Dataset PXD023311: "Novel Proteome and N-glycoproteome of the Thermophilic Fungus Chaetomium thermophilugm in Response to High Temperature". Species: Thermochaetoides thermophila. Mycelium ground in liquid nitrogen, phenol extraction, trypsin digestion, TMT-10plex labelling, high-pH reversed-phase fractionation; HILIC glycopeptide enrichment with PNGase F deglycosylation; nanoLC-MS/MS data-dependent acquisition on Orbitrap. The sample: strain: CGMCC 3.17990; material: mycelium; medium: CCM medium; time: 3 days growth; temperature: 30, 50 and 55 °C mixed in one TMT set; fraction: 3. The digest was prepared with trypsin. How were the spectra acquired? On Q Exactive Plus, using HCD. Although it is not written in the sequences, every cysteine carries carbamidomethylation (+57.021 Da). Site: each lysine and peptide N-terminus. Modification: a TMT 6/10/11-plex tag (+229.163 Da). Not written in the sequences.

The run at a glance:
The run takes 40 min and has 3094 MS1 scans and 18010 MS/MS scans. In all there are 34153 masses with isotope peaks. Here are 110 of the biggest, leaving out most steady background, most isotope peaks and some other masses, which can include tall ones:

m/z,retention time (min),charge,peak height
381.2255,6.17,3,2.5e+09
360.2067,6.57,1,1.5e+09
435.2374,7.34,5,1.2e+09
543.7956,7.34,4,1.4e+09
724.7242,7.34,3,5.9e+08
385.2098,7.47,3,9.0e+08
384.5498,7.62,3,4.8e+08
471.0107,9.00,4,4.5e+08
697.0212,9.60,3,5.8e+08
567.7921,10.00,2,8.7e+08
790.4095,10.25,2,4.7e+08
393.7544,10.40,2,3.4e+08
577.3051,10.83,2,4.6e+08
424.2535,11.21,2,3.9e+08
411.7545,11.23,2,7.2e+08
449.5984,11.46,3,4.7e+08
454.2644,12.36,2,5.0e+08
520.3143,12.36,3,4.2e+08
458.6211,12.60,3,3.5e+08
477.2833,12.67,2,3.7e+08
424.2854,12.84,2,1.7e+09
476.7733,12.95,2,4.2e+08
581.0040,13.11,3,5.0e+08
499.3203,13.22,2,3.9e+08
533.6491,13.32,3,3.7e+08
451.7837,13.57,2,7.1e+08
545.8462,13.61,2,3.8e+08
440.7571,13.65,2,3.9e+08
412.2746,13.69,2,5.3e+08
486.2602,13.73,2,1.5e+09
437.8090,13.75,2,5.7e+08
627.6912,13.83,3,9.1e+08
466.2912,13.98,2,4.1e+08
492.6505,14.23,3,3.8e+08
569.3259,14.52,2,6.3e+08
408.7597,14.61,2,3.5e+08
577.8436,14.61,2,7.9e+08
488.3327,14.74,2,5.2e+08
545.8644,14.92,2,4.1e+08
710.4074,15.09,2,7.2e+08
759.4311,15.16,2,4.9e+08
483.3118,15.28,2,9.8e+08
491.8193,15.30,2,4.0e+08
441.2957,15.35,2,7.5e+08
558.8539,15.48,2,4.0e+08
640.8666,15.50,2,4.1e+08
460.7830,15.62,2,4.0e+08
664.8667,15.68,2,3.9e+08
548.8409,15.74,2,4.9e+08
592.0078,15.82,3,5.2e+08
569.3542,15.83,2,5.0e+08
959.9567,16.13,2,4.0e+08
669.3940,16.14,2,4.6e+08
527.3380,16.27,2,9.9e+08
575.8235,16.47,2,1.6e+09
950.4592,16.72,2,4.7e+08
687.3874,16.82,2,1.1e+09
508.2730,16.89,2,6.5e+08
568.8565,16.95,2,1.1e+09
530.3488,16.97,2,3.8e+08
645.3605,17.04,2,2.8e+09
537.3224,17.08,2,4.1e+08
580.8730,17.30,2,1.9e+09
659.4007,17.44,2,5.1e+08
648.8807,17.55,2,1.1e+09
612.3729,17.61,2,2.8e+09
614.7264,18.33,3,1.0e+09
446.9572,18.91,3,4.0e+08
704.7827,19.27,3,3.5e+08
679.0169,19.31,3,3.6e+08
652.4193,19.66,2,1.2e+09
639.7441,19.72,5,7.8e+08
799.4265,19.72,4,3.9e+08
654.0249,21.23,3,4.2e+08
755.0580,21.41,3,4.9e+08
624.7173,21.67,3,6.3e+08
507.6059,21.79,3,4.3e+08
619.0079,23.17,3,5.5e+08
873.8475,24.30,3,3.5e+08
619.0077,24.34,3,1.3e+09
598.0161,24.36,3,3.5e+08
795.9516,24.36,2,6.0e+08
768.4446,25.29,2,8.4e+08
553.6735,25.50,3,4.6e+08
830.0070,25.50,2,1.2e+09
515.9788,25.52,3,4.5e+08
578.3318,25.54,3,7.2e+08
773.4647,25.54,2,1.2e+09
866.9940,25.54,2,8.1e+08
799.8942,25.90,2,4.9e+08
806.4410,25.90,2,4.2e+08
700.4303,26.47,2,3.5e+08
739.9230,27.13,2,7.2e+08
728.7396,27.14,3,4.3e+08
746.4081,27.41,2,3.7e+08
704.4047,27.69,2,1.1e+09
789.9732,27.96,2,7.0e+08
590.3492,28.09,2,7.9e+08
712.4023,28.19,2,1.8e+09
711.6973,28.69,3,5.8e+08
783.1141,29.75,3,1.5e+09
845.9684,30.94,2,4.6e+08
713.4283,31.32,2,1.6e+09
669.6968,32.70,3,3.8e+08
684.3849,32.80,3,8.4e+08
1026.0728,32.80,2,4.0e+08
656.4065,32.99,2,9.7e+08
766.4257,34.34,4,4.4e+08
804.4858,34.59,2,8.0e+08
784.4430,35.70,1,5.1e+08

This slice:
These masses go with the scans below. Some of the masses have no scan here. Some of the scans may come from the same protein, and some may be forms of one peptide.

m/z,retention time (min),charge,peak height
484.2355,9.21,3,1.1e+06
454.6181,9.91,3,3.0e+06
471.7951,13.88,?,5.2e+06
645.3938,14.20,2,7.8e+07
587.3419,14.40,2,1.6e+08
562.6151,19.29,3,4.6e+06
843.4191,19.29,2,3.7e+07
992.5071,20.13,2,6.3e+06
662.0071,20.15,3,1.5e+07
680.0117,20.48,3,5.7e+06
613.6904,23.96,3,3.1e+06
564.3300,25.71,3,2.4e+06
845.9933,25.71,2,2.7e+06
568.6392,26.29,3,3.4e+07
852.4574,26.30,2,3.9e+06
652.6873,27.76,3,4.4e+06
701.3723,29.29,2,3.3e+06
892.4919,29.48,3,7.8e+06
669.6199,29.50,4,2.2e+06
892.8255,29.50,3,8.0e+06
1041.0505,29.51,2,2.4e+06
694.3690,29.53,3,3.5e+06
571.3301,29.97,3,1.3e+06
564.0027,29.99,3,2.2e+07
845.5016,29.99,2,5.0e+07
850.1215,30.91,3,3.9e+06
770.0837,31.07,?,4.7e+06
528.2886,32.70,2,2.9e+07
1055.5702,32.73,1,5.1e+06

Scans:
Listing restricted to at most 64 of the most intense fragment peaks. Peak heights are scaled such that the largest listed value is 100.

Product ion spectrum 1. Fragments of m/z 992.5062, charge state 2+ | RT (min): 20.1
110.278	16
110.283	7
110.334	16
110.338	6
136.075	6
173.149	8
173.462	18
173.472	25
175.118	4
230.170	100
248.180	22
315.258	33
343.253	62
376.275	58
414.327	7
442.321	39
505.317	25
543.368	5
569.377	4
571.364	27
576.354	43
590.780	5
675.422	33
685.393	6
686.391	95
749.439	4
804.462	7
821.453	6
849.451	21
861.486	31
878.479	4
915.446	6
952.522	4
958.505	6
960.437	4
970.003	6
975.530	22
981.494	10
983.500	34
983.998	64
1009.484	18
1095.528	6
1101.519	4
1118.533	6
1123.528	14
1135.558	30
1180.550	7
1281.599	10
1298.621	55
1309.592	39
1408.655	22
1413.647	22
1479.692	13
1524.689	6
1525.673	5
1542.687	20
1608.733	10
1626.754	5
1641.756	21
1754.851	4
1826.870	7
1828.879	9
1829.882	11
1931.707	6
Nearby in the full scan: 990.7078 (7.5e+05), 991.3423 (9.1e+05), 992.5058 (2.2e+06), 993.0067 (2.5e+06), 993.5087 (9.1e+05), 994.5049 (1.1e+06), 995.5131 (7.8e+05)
Plausible peptides:
1) IVEDYCNGEVAEK, probability 99%
Source protein: Adenylosuccinate lyase (CTHT_0024020, G0S543, Chaetomium thermophilum)
Annotation: tag ion (230.170), b4+ (686.391), precursor-NH3++ (983.998), b1+ (343.253), y1+ (376.275), y9+ (1298.621), y3+ (576.354), b2+ (442.321), b9+ (1309.592), precursor-H2O++ (983.500), a1+ (315.258), y4+ (675.422), y6+ (861.486), y8+ (1135.558), b3+ (571.364), y2+ (505.317), y10+ (1413.647), b10+ (1408.655), y7+ (975.530), b5+ (849.451), y12+ (1641.756), y11+ (1542.687), b6+ (1009.484), b7+ (1123.528), b11+ (1479.692), y9-NH3+ (1281.599), a6+ (981.494), b12+ (1608.733), a2+ (414.327), b8+ (1180.550), y5+ (804.462), a7+ (1095.528), y7-NH3+ (958.505), y11-H2O+ (1524.689), y8-NH3+ (1118.533), imm. Y (136.075), a5+ (821.453), y11-NH3+ (1525.673), a3+ (543.368)

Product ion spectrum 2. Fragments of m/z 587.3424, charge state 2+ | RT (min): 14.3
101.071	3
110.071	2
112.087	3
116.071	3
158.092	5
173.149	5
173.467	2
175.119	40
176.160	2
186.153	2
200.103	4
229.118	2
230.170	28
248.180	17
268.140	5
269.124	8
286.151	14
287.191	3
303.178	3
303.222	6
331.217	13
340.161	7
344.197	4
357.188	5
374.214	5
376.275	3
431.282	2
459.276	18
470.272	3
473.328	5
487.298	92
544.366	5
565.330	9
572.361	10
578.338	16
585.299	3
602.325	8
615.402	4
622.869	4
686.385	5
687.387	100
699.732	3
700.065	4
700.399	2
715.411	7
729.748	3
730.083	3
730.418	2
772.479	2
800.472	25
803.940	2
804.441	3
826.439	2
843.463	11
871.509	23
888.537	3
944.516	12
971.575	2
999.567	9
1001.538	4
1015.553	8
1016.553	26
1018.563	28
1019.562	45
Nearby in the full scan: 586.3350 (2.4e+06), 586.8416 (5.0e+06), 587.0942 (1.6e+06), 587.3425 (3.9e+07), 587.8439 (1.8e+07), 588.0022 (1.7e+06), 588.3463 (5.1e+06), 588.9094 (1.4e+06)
Plausible peptides:
1) TQIDLAQR, probability 99%
Source protein: Eukaryotic translation initiation factor 3 subunit F (CTHT_0051990, G0SDJ3, Chaetomium thermophilum)
Annotation: b4+ (687.387), y4+ (487.298), y1+ (175.119), tag ion (230.170), b5+ (800.472), b6+ (871.509), b2+ (459.276), precursor-H2O++ (578.338), y2-NH3+ (286.151), b1+ (331.217), y7+ (843.463), b3+ (572.361), b7+ (999.567), y5+ (602.325), y6+ (715.411), a1+ (303.222), y1-NH3+ (158.092), y3-NH3+ (357.188), y3+ (374.214), a3+ (544.366), internal AQ (200.103), y4-NH3+ (470.272), imm. R-NH3 (112.087), y2+ (303.178), y5-NH3+ (585.299), imm. Q (101.071), y7-NH3+ (826.439), a7+ (971.575), a2+ (431.282), internal ID (229.118), a5+ (772.479)

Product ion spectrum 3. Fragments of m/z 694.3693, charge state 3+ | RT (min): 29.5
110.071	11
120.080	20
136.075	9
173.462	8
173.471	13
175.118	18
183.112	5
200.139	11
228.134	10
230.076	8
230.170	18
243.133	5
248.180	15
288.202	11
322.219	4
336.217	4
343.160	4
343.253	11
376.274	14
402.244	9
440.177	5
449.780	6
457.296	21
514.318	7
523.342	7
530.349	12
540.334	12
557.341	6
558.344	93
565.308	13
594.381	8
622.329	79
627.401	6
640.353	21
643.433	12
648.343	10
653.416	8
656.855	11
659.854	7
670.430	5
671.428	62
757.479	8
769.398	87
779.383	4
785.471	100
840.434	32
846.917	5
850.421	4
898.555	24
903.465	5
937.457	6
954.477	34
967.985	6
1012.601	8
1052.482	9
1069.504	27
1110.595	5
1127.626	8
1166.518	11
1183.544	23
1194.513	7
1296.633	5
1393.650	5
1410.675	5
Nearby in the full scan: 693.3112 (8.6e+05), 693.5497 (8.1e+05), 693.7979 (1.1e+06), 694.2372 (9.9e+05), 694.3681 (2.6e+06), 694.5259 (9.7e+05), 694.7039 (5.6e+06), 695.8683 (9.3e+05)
Plausible peptides:
1) LNTINLNDNAFGYNLR, probability 99%
Source protein: Putative GTPase activating protein (CTHT_0054710, G0SBT4, Chaetomium thermophilum)
Annotation: b5+ (785.471), b3+ (558.344), y6+ (769.398), y5+ (622.329), b4+ (671.428), y8+ (954.477), y7+ (840.434), y9+ (1069.504), b6+ (898.555), y10+ (1183.544), b2+ (457.296), imm. F (120.080), tag ion (230.170), y1+ (175.118), y4+ (565.308), a3+ (530.349), a4+ (643.433), b3-H2O+ (540.334), internal IN-CO (200.139), b1+ (343.253), y2+ (288.202), y10-NH3+ (1166.518), internal IN (228.134), imm. Y (136.075), y9-NH3+ (1052.482), y3+ (402.244), b4-H2O+ (653.416), b7+ (1012.601), b8+ (1127.626), internal ND (230.076), a5+ (757.479), y8-NH3+ (937.457), y12+ (1410.675), y12-NH3+ (1393.650), b8-NH3+ (1110.595), y11+ (1296.633), internal LND (343.160)

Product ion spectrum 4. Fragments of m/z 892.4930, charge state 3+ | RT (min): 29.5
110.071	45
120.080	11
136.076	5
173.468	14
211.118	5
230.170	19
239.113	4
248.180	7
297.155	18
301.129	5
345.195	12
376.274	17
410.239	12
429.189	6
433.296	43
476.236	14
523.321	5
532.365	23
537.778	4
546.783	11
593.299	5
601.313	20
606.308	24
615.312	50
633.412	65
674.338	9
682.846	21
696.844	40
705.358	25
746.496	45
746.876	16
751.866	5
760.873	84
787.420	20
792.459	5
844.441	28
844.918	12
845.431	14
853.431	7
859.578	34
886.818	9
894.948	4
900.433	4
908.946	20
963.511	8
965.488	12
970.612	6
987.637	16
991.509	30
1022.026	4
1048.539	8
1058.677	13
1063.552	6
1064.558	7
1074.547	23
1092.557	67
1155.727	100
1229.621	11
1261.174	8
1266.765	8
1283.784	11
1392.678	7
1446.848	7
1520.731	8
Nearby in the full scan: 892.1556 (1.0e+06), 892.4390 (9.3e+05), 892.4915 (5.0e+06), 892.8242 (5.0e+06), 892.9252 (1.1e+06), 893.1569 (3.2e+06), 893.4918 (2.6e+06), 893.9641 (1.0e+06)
Plausible peptides:
1) DMPTLGFTHYQPAQLITVGK, probability 99%
Source protein: Adenylosuccinate lyase (CTHT_0024020, G0S543, Chaetomium thermophilum)
Annotation: y9+ (1155.727), b11++ (760.873), b8+ (1092.557), y4+ (633.412), b9++ (615.312), imm. H (110.071), y5+ (746.496), y2+ (433.296), b10++ (696.844), y6+ (859.578), b7+ (991.509), b6+ (844.441), b9-H2O++ (606.308), b8-H2O+ (1074.547), y3+ (532.365), b5+ (787.420), b14++ (908.946), tag ion (230.170), internal QPA (297.155), y1+ (376.274), y7+ (987.637), b2+ (476.236), y8+ (1058.677), internal PAQL (410.239), b1+ (345.195), b13++ (844.918), b15++ (965.488), b9+ (1229.621), imm. F (120.080), y10+ (1283.784), precursor-NH3+++ (886.818), b4+ (674.338), y10-NH3+ (1266.765), b11+ (1520.731), a7+ (963.511), b10+ (1392.678), a8+ (1064.558), y11+ (1446.848), b17-H2O++ (1063.552), y7-NH3+ (970.612), internal HYQ (429.189), b11-H2O++ (751.866), internal HY (301.129), internal TH-CO (211.118), y12++ (792.459), internal PAQLI (523.321), imm. Y (136.076), internal TH (239.113), b16++ (1022.026), b14-NH3++ (900.433)

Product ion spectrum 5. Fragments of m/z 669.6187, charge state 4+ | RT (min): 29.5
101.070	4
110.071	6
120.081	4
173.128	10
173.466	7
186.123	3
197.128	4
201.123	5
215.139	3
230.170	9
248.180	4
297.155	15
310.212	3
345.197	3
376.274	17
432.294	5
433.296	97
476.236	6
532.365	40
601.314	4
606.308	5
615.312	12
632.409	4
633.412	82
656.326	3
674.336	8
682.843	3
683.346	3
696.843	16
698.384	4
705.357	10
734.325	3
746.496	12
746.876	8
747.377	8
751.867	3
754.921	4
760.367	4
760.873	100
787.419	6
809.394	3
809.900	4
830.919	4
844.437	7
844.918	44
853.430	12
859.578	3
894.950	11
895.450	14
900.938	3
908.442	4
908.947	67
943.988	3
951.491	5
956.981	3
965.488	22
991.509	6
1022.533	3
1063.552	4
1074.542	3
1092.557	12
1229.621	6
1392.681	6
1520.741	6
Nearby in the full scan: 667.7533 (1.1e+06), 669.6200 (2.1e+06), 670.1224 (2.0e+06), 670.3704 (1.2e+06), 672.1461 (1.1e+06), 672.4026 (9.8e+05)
The same neutral mass as scan 4, at another charge and at about the same time. The peaks in common include that scan's b14++, b15++, y1+, y2+, y3+, y4+, y5+ and y6+.
Plausible peptides:
1) DMPTLGFTHYQPAQLITVGK, probability 99%
Source protein: Adenylosuccinate lyase (CTHT_0024020, G0S543, Chaetomium thermophilum)
Annotation: b11++ (760.873), y2+ (433.296), y4+ (633.412), b14++ (908.947), b13++ (844.918), y3+ (532.365), b15++ (965.488), y1+ (376.274), b10++ (696.843), internal QPA (297.155), b9++ (615.312), y5+ (746.496), b8+ (1092.557), internal TV-CO (173.128), tag ion (230.170), b4+ (674.336), b6+ (844.437), imm. H (110.071), b7+ (991.509), b5+ (787.419), b10+ (1392.681), b11+ (1520.741), b2+ (476.236), b9+ (1229.621), b9-H2O++ (606.308), internal TV (201.123), b17-H2O++ (1063.552), imm. Q (101.070), b12++ isotope (809.900), internal TL-H2O (197.128), imm. F (120.081), b1+ (345.197), internal TL (215.139), b11-H2O++ (751.867), b4-H2O+ (656.326), b12++ (809.394), b15-NH3++ (956.981), b8-H2O+ (1074.542), y6+ (859.578)

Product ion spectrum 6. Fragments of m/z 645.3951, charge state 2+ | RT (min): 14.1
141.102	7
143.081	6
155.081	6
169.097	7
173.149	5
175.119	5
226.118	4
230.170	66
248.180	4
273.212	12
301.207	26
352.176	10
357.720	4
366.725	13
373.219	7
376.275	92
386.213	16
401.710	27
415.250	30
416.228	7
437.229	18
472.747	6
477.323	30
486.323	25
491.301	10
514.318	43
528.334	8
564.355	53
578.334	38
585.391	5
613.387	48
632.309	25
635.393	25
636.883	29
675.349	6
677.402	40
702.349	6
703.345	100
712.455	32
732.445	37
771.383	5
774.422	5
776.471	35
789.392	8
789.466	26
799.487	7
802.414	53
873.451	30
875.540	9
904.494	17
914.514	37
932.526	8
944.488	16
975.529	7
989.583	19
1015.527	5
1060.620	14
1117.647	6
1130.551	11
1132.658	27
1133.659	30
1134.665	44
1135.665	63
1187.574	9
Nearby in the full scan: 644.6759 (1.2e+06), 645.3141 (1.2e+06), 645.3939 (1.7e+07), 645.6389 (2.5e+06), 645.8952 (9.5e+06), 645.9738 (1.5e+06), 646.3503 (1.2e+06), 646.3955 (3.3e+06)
Plausible peptides:
1) ANVVVSDK, probability 99%
Source protein: Adenylosuccinate lyase (CTHT_0024020, G0S543, Chaetomium thermophilum)
Annotation: y1+ (376.275), tag ion (230.170), b4+ (613.387), b3+ (514.318), y4+ (677.402), y3+ (578.334), b7+ (914.514), y5+ (776.471), b5+ (712.455), b2+ (415.250), precursor-NH3++ (636.883), b1+ (301.207), a3+ (486.323), y7+ (989.583), a1+ (273.212), y2+ (491.301), y6+ (875.540), b6+ (799.487), a4+ (585.391)

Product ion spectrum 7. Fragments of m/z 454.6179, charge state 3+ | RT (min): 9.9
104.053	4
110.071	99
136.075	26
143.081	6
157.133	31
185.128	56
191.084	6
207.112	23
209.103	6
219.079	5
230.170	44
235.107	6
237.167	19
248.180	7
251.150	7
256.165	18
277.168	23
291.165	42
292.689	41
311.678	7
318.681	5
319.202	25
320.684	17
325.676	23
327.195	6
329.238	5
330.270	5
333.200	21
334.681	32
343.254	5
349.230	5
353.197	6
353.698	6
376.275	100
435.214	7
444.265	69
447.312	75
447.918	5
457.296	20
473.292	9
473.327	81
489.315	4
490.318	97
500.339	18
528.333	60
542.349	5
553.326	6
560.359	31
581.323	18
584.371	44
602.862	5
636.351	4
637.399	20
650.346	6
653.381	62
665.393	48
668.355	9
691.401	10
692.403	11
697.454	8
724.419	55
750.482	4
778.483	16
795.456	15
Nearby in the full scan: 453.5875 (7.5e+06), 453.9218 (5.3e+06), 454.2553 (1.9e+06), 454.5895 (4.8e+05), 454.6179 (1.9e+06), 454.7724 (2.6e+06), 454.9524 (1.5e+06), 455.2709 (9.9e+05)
Plausible peptides:
1) INAHLHAK, probability 99%
Source protein: GPN-loop GTPase (CTHT_0035930, G0S728, Chaetomium thermophilum)
Annotation: y1+ (376.275), imm. H (110.071), y2+ (447.312), b3+ (528.333), b4+ (665.393), tag ion (230.170), y3+ (584.371), y3++ (292.689), b4++ (333.200), b2+ (457.296), a4+ (637.399), a3+ (500.339), b5+ (778.483), y4+ (697.454), b1+ (343.254), y4++ (349.230), a5+ (750.482)
Probable co-eluting peptide: VDHSMSPK [z=3] - b2+ (444.265), y2+ (473.327), y3+ (560.359), b3+ (581.323), b4+ (668.355), y4+ (691.401)

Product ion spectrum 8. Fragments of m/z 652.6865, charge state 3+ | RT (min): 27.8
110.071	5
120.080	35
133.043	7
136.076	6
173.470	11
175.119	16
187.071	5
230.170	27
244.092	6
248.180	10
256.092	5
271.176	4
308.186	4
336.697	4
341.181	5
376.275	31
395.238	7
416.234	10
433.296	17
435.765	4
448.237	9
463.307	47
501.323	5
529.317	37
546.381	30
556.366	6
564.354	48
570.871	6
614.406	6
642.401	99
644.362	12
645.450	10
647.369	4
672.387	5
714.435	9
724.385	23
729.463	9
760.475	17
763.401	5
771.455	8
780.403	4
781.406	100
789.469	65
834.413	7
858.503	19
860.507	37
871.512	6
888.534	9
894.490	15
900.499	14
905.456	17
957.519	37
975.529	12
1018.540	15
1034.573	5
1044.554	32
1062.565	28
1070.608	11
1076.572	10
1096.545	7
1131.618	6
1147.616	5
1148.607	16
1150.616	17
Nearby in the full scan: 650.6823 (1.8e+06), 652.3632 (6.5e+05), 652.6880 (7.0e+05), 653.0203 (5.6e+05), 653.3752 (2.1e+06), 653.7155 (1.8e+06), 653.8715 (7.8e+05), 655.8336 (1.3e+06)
Plausible peptides:
1) DALLFAN(+0.98)SIGCTSK, probability 98%
Source protein: Uncharacterized protein (CTHT_0073170, G0SHS2, Chaetomium thermophilum)
Annotation: y5+ (781.406), b4+ (642.401), b5+ (789.469), y3+ (564.354), y2+ (463.307), b6+ (860.507), b7-H2O+ (957.519), b3+ (529.317), imm. F (120.080), b8-H2O+ (1044.554), y1+ (376.275), b8+ (1062.565), tag ion (230.170), y4+ (724.385), y6+ (894.490), b7+ (975.529), b2+ (416.234), b5-H2O+ (771.455), y8+ (1096.545), imm. C(cam) (133.043), a4+ (614.406), internal AN(+0.98) (187.071), y5-H2O+ (763.401), a3+ (501.323), a8+ (1034.573)

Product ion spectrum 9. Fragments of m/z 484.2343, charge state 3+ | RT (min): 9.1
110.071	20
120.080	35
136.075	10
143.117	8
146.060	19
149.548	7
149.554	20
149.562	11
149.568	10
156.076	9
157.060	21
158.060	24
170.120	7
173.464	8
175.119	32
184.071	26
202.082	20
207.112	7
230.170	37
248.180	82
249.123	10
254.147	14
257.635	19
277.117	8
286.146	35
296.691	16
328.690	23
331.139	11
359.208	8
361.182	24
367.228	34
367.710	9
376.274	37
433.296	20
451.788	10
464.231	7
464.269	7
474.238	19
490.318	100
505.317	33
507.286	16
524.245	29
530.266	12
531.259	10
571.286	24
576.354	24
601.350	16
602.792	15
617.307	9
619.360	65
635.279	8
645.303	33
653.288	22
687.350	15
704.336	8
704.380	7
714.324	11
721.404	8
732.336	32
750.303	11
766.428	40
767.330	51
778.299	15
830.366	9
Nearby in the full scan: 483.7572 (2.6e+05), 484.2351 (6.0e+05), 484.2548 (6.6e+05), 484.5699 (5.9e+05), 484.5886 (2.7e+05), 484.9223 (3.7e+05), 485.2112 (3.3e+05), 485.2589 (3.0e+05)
Plausible peptides:
1) HM(+15.99)GLNEYADR, probability 99%
Source protein: Isocitrate dehydrogenase [NAD] subunit 2, mitochondrial (CTHT_0033640, G0S5U4, Chaetomium thermophilum)
Annotation: y6+ (767.330), tag ion (230.170), b3++ (286.146), b1+ (367.228), y1+ (175.119), y4+ (524.245), b3+ (571.286), y3+ (361.182), y5+ (653.288), imm. H (110.071), b2++ (257.635), b3-CH4SO+ (507.286), y6-NH3+ (750.303), imm. Y (136.075), y5-H2O+ (635.279), b6++ (464.231)

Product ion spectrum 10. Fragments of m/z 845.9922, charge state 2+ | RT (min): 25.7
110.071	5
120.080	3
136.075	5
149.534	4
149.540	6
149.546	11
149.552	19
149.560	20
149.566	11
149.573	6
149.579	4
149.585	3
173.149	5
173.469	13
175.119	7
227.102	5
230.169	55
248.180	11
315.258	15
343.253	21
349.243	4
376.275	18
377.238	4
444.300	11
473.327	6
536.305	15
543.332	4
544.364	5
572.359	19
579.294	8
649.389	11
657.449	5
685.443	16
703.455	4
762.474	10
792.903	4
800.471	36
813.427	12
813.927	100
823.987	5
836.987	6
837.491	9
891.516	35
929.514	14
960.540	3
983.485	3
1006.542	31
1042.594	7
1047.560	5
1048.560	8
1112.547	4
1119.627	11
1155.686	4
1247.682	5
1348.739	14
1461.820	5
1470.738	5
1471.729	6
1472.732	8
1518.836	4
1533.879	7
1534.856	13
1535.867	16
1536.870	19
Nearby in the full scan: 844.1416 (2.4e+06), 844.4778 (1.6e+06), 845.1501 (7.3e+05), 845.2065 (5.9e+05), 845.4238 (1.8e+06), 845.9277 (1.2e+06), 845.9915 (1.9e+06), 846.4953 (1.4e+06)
Plausible peptides:
1) ITQLN(+0.98)EILCK, probability 99%
Source protein: Adenylosuccinate lyase (CTHT_0024020, G0S543, Chaetomium thermophilum)
Annotation: tag ion (230.169), b5+ (800.471), y5+ (891.516), y6+ (1006.542), b1+ (343.253), b3+ (572.359), y1+ (376.275), b4+ (685.443), y2+ (536.305), a1+ (315.258), y9+ (1348.739), b6+ (929.514), y7+ (1119.627), y3+ (649.389), b2+ (444.300), y4+ (762.474), precursor-H2O++ isotope (837.491), b7+ (1042.594), precursor-H2O++ (836.987), a4+ (657.449), y8+ (1247.682), a3+ (544.364), b8+ (1155.686)

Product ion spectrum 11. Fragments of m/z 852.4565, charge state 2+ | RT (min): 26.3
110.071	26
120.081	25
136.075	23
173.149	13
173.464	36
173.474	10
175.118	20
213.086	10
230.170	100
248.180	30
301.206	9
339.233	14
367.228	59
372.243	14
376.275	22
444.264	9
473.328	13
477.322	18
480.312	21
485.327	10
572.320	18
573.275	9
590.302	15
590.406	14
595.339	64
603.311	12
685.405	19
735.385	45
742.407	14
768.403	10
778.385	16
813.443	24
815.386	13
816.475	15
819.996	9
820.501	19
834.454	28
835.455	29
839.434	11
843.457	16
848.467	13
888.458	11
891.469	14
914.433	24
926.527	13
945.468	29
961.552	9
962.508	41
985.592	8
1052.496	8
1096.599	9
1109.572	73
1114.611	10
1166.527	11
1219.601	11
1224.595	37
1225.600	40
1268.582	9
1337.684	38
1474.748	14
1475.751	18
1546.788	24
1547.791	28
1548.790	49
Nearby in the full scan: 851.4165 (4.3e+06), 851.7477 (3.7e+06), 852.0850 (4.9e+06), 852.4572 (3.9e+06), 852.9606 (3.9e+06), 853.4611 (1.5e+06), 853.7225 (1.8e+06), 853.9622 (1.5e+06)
Plausible peptides:
1) HIDFALTSPFGGGR, probability 99%
Source protein: 40S ribosomal protein s9-like protein (CTHT_0011770, G0S0Z4, Chaetomium thermophilum)
Annotation: tag ion (230.170), y11+ (1109.572), b3+ (595.339), b1+ (367.228), y10+ (962.508), y12+ isotope (1225.600), y13+ (1337.684), y12+ (1224.595), imm. H (110.071), imm. F (120.081), b5+ (813.443), b2+ (480.312), y1+ (175.118), precursor-H2O++ (843.457), y8+ (778.385), y6+ (590.302), y9+ (891.469), b4+ (742.407), a1+ (339.233), b6+ (926.527), b8+ (1114.611), y6-NH3+ (573.275), b8-H2O+ (1096.599)

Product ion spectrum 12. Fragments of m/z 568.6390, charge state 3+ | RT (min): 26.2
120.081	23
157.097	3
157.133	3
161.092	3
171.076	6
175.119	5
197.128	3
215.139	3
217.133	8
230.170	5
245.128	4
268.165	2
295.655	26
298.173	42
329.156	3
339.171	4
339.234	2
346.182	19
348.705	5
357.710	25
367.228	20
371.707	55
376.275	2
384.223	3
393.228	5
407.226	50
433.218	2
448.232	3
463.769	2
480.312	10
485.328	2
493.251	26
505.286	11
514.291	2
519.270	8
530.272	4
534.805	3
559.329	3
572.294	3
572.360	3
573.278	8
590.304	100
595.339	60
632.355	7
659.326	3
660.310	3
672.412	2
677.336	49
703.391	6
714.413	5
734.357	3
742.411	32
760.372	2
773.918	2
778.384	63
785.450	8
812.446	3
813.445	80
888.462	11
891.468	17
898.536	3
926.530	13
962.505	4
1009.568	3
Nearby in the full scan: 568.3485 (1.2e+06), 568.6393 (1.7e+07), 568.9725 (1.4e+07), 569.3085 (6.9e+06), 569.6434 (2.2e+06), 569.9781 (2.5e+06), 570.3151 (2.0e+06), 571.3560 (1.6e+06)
Same neutral mass as scan 11, at another charge and at about the same time. The peaks in common include scan 11's b4+, b5+, b6+, y1+, y6+, y8+, y9+ and y10+.
Plausible peptides:
1) HIDFALTSPFGGGR, probability 99%
Source protein: 40S ribosomal protein s9-like protein (CTHT_0011770, G0S0Z4, Chaetomium thermophilum)
Annotation: y6+ (590.304), b5+ (813.445), y8+ (778.384), b3+ (595.339), b4++ (371.707), b5++ (407.226), y7+ (677.336), b3++ (298.173), b4+ (742.411), y6++ (295.655), y5+ (493.251), imm. F (120.081), b1+ (367.228), y4+ (346.182), y9+ (891.468), b6+ (926.530), b7-H2O++ (505.286), b2+ (480.312), y6-NH3+ (573.278), a5+ (785.450), internal PF-CO (217.133), tag ion (230.170), a4+ (714.413), y1+ (175.119), y10+ (962.505), internal PF (245.128), y7++ (339.171), internal LT-H2O (197.128), b7-H2O+ (1009.568), a6+ (898.536), y4-NH3+ (329.156), y7-NH3+ (660.310), y7-H2O+ (659.326), internal LT (215.139), y8-H2O+ (760.372), b7++ (514.291), a1+ (339.234), b6++ (463.769)

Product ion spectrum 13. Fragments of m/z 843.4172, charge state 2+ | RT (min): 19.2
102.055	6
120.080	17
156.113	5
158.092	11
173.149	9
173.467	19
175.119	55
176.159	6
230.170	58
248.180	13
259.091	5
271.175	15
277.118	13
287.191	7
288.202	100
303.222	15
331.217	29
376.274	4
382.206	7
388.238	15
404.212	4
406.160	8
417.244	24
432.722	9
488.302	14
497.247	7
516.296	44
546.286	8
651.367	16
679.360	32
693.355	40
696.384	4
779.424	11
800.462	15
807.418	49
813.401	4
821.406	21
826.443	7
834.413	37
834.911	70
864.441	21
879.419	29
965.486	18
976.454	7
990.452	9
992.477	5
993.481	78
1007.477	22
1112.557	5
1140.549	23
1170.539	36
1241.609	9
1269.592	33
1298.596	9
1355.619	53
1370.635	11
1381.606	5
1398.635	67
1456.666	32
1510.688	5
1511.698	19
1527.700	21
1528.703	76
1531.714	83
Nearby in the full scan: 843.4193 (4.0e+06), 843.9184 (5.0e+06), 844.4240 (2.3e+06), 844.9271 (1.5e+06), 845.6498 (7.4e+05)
Plausible peptides:
1) TGQYQGEFEEIR, probability 99%
Source protein: Uncharacterized protein (CTHT_0073170, G0SHS2, Chaetomium thermophilum)
Annotation: y2+ (288.202), b7+ (993.481), precursor-NH3++ (834.911), b10+ (1398.635), tag ion (230.170), y1+ (175.119), y11+ (1355.619), b5+ (807.418), b3+ (516.296), y5+ (693.355), precursor-H2O++ (834.413), y9+ (1170.539), b9+ (1269.592), b4+ (679.360), b1+ (331.217), y7+ (879.419), y3+ (417.244), b8+ (1140.549), y8+ (1007.477), b6+ (864.441), a7+ (965.486), imm. F (120.080), a4+ (651.367), y2-NH3+ (271.175), b2+ (388.238), a1+ (303.222), a3+ (488.302), internal EF (277.118), y1-NH3+ (158.092), a5+ (779.424), a10+ (1370.635), y10+ (1298.596), y8-NH3+ (990.452), y4+ (546.286), internal EFE (406.160), b7-NH3+ (976.454), imm. E (102.055), internal EE (259.091), a8+ (1112.557), b10-NH3+ (1381.606)

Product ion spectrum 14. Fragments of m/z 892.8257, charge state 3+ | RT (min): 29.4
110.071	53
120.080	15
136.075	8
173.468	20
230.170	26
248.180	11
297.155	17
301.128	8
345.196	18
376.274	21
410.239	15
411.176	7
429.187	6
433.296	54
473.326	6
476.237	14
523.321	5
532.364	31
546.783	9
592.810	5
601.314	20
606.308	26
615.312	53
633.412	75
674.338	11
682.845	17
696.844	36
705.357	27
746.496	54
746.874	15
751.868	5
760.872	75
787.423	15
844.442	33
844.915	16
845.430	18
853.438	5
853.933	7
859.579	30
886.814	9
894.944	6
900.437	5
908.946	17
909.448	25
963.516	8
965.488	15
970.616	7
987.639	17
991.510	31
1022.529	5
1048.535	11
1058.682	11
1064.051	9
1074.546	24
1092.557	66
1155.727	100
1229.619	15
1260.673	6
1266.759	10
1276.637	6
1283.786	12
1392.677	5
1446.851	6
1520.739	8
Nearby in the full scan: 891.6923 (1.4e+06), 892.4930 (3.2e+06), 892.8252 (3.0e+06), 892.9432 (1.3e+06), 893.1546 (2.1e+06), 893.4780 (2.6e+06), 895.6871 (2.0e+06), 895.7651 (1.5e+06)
Plausible peptides:
1) DMPTLGFTHYQPAQLITVGK with an M+1 precursor, probability 99%
Source protein: Adenylosuccinate lyase (CTHT_0024020, G0S543, Chaetomium thermophilum)
Annotation: y9+ (1155.727), b11++ (760.872), y4+ (633.412), b8+ (1092.557), y5+ (746.496), y2+ (433.296), b9++ (615.312), imm. H (110.071), b10++ (696.844), b6+ (844.442), y3+ (532.364), b7+ (991.510), y6+ (859.579), b9-H2O++ (606.308), tag ion (230.170), b14++ isotope (909.448), b8-H2O+ (1074.546), y1+ (376.274), b1+ (345.196), b14++ (908.946), y7+ (987.639), internal QPA (297.155), b13++ (844.915), b15++ (965.488), b5+ (787.423), b9+ (1229.619), internal PAQL (410.239), imm. F (120.080), b2+ (476.237), y10+ (1283.786), b4+ (674.338), y8+ (1058.682), y10-NH3+ (1266.759), precursor-NH3+++ (886.814), imm. Y (136.075), a7+ (963.516), internal HY (301.128), b11+ (1520.739), y7-NH3+ (970.616), y11+ (1446.851), internal HYQ (429.187), internal PAQLI (523.321), b14-NH3++ (900.437), b10+ (1392.677), b11-H2O++ (751.868)

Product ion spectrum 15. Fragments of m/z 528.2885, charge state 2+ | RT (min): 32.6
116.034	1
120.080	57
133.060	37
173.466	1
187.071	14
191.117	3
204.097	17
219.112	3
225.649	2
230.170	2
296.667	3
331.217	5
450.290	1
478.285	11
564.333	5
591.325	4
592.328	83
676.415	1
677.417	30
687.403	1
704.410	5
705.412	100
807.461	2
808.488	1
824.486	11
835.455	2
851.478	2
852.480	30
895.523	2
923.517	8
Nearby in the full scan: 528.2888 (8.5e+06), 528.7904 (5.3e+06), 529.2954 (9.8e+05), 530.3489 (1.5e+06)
Plausible peptides:
1) TFNLFAN, probability 99%
Source protein: Isocitrate dehydrogenase [NAD] subunit 2, mitochondrial (CTHT_0033640, G0S5U4, Chaetomium thermophilum)
Annotation: b4+ (705.412), b3+ (592.328), imm. F (120.080), y1+ (133.060), a4+ (677.417), b5+ (852.480), y2+ (204.097), y2-NH3+ (187.071), a5+ (824.486), b2+ (478.285), b6+ (923.517), b1+ (331.217), a3+ (564.333), internal FA-CO (191.117), internal FA (219.112), a6+ (895.523), tag ion (230.170), b5-NH3+ (835.455), a2+ (450.290), b4-H2O+ (687.403), y1-NH3+ (116.034)

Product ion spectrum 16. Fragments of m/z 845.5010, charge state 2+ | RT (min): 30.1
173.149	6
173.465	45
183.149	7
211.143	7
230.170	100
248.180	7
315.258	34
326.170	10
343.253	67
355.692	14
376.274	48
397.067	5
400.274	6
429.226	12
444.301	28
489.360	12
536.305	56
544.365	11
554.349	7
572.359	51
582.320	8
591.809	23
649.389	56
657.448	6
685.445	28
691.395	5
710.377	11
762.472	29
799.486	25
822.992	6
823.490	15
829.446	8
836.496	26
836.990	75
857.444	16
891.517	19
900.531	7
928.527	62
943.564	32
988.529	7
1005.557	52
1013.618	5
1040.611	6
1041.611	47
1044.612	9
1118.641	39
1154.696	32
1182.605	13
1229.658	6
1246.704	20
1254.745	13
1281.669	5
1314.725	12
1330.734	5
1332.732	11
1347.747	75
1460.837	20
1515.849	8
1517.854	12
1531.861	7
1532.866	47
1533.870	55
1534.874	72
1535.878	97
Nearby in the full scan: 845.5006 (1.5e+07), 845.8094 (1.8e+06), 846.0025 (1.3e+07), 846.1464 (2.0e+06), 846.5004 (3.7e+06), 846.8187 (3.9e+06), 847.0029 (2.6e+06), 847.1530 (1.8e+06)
Against scan 10, this peptide measures about 0.98 Da lighter. Shared peaks include that scan's b2+, b3+, b4+, y1+, y2+, y3+, y4+ and y5+. Moved by the same mass: scan 10's b5+ to 799.486, b6+ to 928.527, b7+ to 1041.611, b8+ to 1154.696, y6+ to 1005.557.
Plausible peptides:
1) ITQLNEILCK, probability 99%
Source protein: Adenylosuccinate lyase (CTHT_0024020, G0S543, Chaetomium thermophilum)
Annotation: tag ion (230.170), precursor-NH3++ (836.990), y9+ (1347.747), b1+ (343.253), b6+ (928.527), y2+ (536.305), y3+ (649.389), y6+ (1005.557), b3+ (572.359), y1+ (376.274), b7+ (1041.611), y7+ (1118.641), a1+ (315.258), b8+ (1154.696), y4+ (762.472), b2+ (444.301), b4+ (685.445), precursor-H2O++ (836.496), b5+ (799.486), y8+ (1246.704), y5+ (891.517), b9+ (1314.725), a3+ (544.365), y6-NH3+ (988.529), a6+ (900.531), b3-H2O+ (554.349), a4+ (657.448), a7+ (1013.618)

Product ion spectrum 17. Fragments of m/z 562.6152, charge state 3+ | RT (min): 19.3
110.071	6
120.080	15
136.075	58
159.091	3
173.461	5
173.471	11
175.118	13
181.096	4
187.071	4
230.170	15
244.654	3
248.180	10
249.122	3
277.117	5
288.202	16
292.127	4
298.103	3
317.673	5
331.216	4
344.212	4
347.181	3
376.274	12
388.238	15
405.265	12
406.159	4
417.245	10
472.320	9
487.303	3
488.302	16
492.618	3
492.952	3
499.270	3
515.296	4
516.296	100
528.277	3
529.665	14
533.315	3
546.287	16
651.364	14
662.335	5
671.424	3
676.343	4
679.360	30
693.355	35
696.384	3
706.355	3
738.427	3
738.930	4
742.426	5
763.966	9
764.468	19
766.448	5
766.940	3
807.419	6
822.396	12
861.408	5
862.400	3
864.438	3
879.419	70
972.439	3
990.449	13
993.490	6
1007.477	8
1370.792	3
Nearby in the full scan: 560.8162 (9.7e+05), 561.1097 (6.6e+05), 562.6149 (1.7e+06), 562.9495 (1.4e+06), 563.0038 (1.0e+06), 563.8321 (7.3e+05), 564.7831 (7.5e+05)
Same neutral mass as scan 13, in a different charge state and at about the same time. The peaks in common include that scan's b7+, y1+, y2+, y3+, y4+, y5+, y7+ and y8+.
Plausible peptides:
1) TGQYQGEFEEIR, probability 99%
Source protein: Uncharacterized protein (CTHT_0073170, G0SHS2, Chaetomium thermophilum)
Annotation: b3+ (516.296), y7+ (879.419), imm. Y (136.075), y5+ (693.355), b4+ (679.360), y4+ (546.287), y2+ (288.202), a3+ (488.302), imm. F (120.080), tag ion (230.170), b2+ (388.238), a4+ (651.364), y8-NH3+ (990.449), y1+ (175.118), y6+ (822.396), y3+ (417.245), y8+ (1007.477), b5+ (807.419), b7+ (993.490), b4-NH3+ (662.335), y7-H2O+ (861.408), internal EF (277.117), b1+ (331.216), internal GE (187.071), internal EFE (406.159), internal QY (292.127), b6+ (864.438), b3-NH3+ (499.270), internal EF-CO (249.122), y4-H2O+ (528.277), y7-NH3+ (862.400), y5++ (347.181)

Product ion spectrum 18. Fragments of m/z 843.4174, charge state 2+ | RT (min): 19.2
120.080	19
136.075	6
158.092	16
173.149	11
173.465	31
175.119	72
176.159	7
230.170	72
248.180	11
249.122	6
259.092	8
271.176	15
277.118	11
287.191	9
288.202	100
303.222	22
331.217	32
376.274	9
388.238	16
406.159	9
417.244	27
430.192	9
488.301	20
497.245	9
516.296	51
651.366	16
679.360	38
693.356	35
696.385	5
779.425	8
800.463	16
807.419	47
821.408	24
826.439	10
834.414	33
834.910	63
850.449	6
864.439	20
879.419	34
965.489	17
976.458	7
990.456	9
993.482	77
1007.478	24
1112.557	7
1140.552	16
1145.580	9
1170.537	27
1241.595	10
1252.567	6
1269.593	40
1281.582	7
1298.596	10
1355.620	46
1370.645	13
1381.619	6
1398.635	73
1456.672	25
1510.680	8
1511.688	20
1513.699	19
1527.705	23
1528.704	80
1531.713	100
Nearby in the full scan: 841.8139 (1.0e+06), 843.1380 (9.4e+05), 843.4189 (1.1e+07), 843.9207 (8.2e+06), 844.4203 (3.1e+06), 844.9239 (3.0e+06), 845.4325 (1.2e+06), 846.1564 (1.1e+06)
The same precursor as scan 13 and at about the same time. Shared peaks include that scan's y2+, y3+, y5+, y7+, y8+, y9+, y10+ and y11+.
Plausible peptides:
1) TGQYQGEFEEIR, probability 99%
Source protein: Uncharacterized protein (CTHT_0073170, G0SHS2, Chaetomium thermophilum)
Annotation: y2+ (288.202), b7+ (993.482), b10+ (1398.635), y1+ (175.119), tag ion (230.170), precursor-NH3++ (834.910), b3+ (516.296), b5+ (807.419), y11+ (1355.620), b9+ (1269.593), b4+ (679.360), y5+ (693.356), y7+ (879.419), precursor-H2O++ (834.414), b1+ (331.217), y3+ (417.244), y9+ (1170.537), y8+ (1007.478), a1+ (303.222), a3+ (488.301), b6+ (864.439), imm. F (120.080), a7+ (965.489), a4+ (651.366), y1-NH3+ (158.092), b8+ (1140.552), b2+ (388.238), y2-NH3+ (271.176), a10+ (1370.645), internal EF (277.118), a9+ (1241.595), y10+ (1298.596), y8-NH3+ (990.456), internal EFE (406.159), internal EE (259.092), a5+ (779.425), b7-NH3+ (976.458), a8+ (1112.557), y10-NH3+ (1281.582), b9-NH3+ (1252.567), b10-NH3+ (1381.619), imm. Y (136.075), internal EF-CO (249.122)

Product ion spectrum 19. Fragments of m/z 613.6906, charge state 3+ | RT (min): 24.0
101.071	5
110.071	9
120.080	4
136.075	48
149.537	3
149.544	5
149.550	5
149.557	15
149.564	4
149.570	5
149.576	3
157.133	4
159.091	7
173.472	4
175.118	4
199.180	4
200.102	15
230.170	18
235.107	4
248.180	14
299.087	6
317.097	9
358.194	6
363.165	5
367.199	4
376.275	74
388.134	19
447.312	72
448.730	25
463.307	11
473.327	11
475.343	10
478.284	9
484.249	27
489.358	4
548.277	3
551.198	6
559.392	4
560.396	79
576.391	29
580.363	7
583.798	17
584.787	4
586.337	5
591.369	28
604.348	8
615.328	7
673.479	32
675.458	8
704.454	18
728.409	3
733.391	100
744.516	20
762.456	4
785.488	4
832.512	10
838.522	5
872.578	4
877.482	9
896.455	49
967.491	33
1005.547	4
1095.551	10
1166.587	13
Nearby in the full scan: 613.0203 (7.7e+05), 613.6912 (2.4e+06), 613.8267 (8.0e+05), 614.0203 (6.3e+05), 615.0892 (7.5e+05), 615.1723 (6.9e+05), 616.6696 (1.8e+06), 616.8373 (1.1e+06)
Plausible peptides:
1) ATTTEYAQAIIAK, probability 99%
Source protein: Isocitrate dehydrogenase [NAD] subunit 2, mitochondrial (CTHT_0033640, G0S5U4, Chaetomium thermophilum)
Annotation: b5+ (733.391), y3+ (560.396), y1+ (376.275), y2+ (447.312), b6+ (896.455), imm. Y (136.075), b7+ (967.491), y4+ (673.479), y5+ (744.516), tag ion (230.170), internal AQ (200.102), b9+ (1166.587), b8+ (1095.551), b4+ (604.348), imm. Q (101.071), b4-H2O+ (586.337), internal YAQ (363.165), internal YA (235.107), y6+ (872.578)

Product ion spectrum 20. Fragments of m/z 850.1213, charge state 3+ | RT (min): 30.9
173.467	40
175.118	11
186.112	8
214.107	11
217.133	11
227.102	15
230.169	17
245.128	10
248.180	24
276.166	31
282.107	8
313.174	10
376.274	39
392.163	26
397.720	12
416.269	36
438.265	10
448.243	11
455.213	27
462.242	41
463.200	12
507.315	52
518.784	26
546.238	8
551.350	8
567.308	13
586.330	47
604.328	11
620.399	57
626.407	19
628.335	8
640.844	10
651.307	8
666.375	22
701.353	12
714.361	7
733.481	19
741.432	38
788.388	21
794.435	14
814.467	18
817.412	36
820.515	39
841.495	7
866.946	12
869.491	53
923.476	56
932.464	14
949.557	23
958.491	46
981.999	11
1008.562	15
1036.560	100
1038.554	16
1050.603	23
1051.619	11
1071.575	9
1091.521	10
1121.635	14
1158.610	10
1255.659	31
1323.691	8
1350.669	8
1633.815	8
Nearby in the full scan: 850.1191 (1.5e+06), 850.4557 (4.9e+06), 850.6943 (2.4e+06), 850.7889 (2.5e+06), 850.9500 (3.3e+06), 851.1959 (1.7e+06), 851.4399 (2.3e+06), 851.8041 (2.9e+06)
Plausible peptides:
1) AHIDQELPFM(+15.99)ATESILMK, probability 99%
Source protein: Adenylosuccinate lyase (CTHT_0024020, G0S543, Chaetomium thermophilum)
Annotation: b7+ (1036.560), y3+ (620.399), b6+ (923.476), y2+ (507.315), b6++ (462.242), y5+ (820.515), y1+ (376.274), b7++ (518.784), internal PFM(+15.99) (392.163), y7+ (1050.603), y6+ (949.557), b4+ (666.375), y4+ (733.481), tag ion (230.169), a7+ (1008.562), y8+ (1121.635), b5+ (794.435), b8++ (567.308), b5++ (397.720), internal PFM(+15.99)A (463.200), internal PF-CO (217.133), internal PF (245.128), b9++ (640.844), b2+ (438.265), b3+ (551.350), b10++ (714.361)

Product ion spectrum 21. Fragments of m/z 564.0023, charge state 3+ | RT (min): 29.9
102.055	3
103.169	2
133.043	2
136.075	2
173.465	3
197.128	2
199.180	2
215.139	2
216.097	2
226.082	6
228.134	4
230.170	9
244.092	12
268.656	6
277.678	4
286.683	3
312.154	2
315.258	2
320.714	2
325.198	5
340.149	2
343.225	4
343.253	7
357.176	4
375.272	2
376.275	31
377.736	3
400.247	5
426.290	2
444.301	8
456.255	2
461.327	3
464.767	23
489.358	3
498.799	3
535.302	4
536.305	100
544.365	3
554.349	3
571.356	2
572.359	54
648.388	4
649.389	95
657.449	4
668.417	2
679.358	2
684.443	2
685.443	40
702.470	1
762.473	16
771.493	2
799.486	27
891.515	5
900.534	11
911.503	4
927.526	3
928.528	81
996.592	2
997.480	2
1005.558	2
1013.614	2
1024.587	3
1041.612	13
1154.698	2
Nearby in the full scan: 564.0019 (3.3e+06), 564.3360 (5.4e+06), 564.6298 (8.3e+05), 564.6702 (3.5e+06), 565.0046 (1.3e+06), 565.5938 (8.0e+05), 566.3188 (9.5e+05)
Same neutral mass as scan 16, at another charge and at about the same time. Shared peaks include that scan's b7+, b8+, y1+, y2+, y3+, y4+, y5+ and y6+.
Plausible peptides:
1) ITQLNEILCK, probability 99%
Source protein: Adenylosuccinate lyase (CTHT_0024020, G0S543, Chaetomium thermophilum)
Annotation: y2+ (536.305), y3+ (649.389), b6+ (928.528), b3+ (572.359), b4+ (685.443), y1+ (376.275), b5+ (799.486), y4+ (762.473), b7+ (1041.612), internal NE (244.092), a6+ (900.534), tag ion (230.170), b2+ (444.301), b1+ (343.253), internal NE-H2O (226.082), y2++ (268.656), y5+ (891.515), y3++ (325.198), a4+ (657.449), internal LN (228.134), b6-NH3+ (911.503), internal LNE (357.176), b3-H2O+ (554.349), imm. E (102.055), a3+ (544.365), b7-NH3+ (1024.587), b4-NH3+ (668.417), y6+ (1005.558), a7+ (1013.614), imm. C(cam) (133.043), b2-H2O+ (426.290), internal NE-CO (216.097), a5+ (771.493), b8+ (1154.698), a1+ (315.258)

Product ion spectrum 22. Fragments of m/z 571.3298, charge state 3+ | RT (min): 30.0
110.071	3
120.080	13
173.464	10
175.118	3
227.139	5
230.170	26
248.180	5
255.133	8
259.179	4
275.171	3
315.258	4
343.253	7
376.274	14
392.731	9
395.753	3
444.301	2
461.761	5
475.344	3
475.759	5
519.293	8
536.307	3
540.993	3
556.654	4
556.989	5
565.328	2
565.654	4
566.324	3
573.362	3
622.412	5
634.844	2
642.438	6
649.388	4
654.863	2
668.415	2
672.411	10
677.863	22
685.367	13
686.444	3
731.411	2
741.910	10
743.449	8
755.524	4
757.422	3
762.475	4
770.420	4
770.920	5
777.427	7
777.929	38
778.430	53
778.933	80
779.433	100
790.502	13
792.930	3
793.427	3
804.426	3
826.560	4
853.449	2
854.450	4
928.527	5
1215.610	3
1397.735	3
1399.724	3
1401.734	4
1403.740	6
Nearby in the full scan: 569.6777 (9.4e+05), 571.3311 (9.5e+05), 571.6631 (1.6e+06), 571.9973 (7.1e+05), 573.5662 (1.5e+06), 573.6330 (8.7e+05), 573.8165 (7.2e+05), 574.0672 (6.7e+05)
Plausible peptides:
1) ITQLNEILCK + a sodium ion in place of a proton (+21.982 Da) (site open), probability 40%
Source protein: Adenylosuccinate lyase (CTHT_0024020, G0S543, Chaetomium thermophilum), if the peptide is right
Annotation: tag ion (230.170), y1+ (376.274), y9++ (685.367), b1+ (343.253), precursor-NH3+++ (565.654), y3+ (649.388), y4+ (762.475), a1+ (315.258), y2+ (536.307), y8++ (634.844), precursor-H2O+++ (565.328), b2+ (444.301), b4-NH3+ (668.415)

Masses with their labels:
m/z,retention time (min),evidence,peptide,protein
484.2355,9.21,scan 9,HM(+15.99)GLNEYADR,"Isocitrate dehydrogenase [NAD] subunit 2, mitochondrial (G0S5U4)"
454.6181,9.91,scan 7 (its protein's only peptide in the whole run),INAHLHAK,GPN-loop GTPase (G0S728) (rests on one peptide)
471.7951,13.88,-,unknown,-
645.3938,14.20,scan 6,ANVVVSDK,Adenylosuccinate lyase (G0S543)
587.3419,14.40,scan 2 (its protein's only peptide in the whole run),TQIDLAQR,Eukaryotic translation initiation factor 3 subunit F (G0SDJ3) (rests on one peptide)
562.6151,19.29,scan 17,TGQYQGEFEEIR,Uncharacterized protein (G0SHS2)
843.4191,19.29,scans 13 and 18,TGQYQGEFEEIR,Uncharacterized protein (G0SHS2)
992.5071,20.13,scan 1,IVEDYCNGEVAEK,Adenylosuccinate lyase (G0S543)
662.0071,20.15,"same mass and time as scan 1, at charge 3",IVEDYCNGEVAEK,Adenylosuccinate lyase (G0S543)
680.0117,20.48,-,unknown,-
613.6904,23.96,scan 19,ATTTEYAQAIIAK,"Isocitrate dehydrogenase [NAD] subunit 2, mitochondrial (G0S5U4)"
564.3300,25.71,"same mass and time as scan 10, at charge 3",ITQLN(+0.98)EILCK,Adenylosuccinate lyase (G0S543)
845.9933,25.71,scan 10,ITQLN(+0.98)EILCK,Adenylosuccinate lyase (G0S543)
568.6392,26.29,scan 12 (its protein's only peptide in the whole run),HIDFALTSPFGGGR,40S ribosomal protein s9-like protein (G0S0Z4) (rests on one peptide)
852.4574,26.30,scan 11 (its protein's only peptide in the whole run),HIDFALTSPFGGGR,40S ribosomal protein s9-like protein (G0S0Z4) (rests on one peptide)
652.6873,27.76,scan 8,DALLFAN(+0.98)SIGCTSK,Uncharacterized protein (G0SHS2)
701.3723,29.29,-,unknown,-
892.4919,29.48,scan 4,DMPTLGFTHYQPAQLITVGK,Adenylosuccinate lyase (G0S543)
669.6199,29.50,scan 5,DMPTLGFTHYQPAQLITVGK,Adenylosuccinate lyase (G0S543)
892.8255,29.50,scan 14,DMPTLGFTHYQPAQLITVGK with an M+1 precursor,Adenylosuccinate lyase (G0S543)
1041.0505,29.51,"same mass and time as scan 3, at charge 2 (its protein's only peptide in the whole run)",LNTINLNDNAFGYNLR,Putative GTPase activating protein (G0SBT4) (rests on one peptide)
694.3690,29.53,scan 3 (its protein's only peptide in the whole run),LNTINLNDNAFGYNLR,Putative GTPase activating protein (G0SBT4) (rests on one peptide)
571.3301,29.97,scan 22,"ITQLNEILCK plus a sodium ion in place of a proton (+21.982 Da), site not determined (only a guess)","Adenylosuccinate lyase (G0S543), if the peptide is right"
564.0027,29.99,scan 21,ITQLNEILCK,Adenylosuccinate lyase (G0S543)
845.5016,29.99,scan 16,ITQLNEILCK,Adenylosuccinate lyase (G0S543)
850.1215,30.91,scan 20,AHIDQELPFM(+15.99)ATESILMK,Adenylosuccinate lyase (G0S543)
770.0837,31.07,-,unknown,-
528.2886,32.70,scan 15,TFNLFAN,"Isocitrate dehydrogenase [NAD] subunit 2, mitochondrial (G0S5U4)"
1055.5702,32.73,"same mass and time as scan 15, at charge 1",TFNLFAN,"Isocitrate dehydrogenase [NAD] subunit 2, mitochondrial (G0S5U4)"

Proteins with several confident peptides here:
- Scans 1, 4, 5, 6, 10, 14, 16, 20 and 21: 5 peptides of Adenylosuccinate lyase (CTHT_0024020, G0S543, Chaetomium thermophilum). These scans cover residues 61-68, 147-166, 215-224, 367-384 and 452-464 of its 482 residues. Scan 22 may belong here too.
- Scans 8, 13, 17 and 18: 2 peptides of Uncharacterized protein (CTHT_0073170, G0SHS2, Chaetomium thermophilum). These scans cover residues 22-35 and 270-281 of its 310 residues.
- Scans 9, 15 and 19: 3 peptides of Isocitrate dehydrogenase [NAD] subunit 2, mitochondrial (CTHT_0033640, G0S5U4, Chaetomium thermophilum). These scans cover residues 136-142, 337-346 and 369-381 of its 382 residues.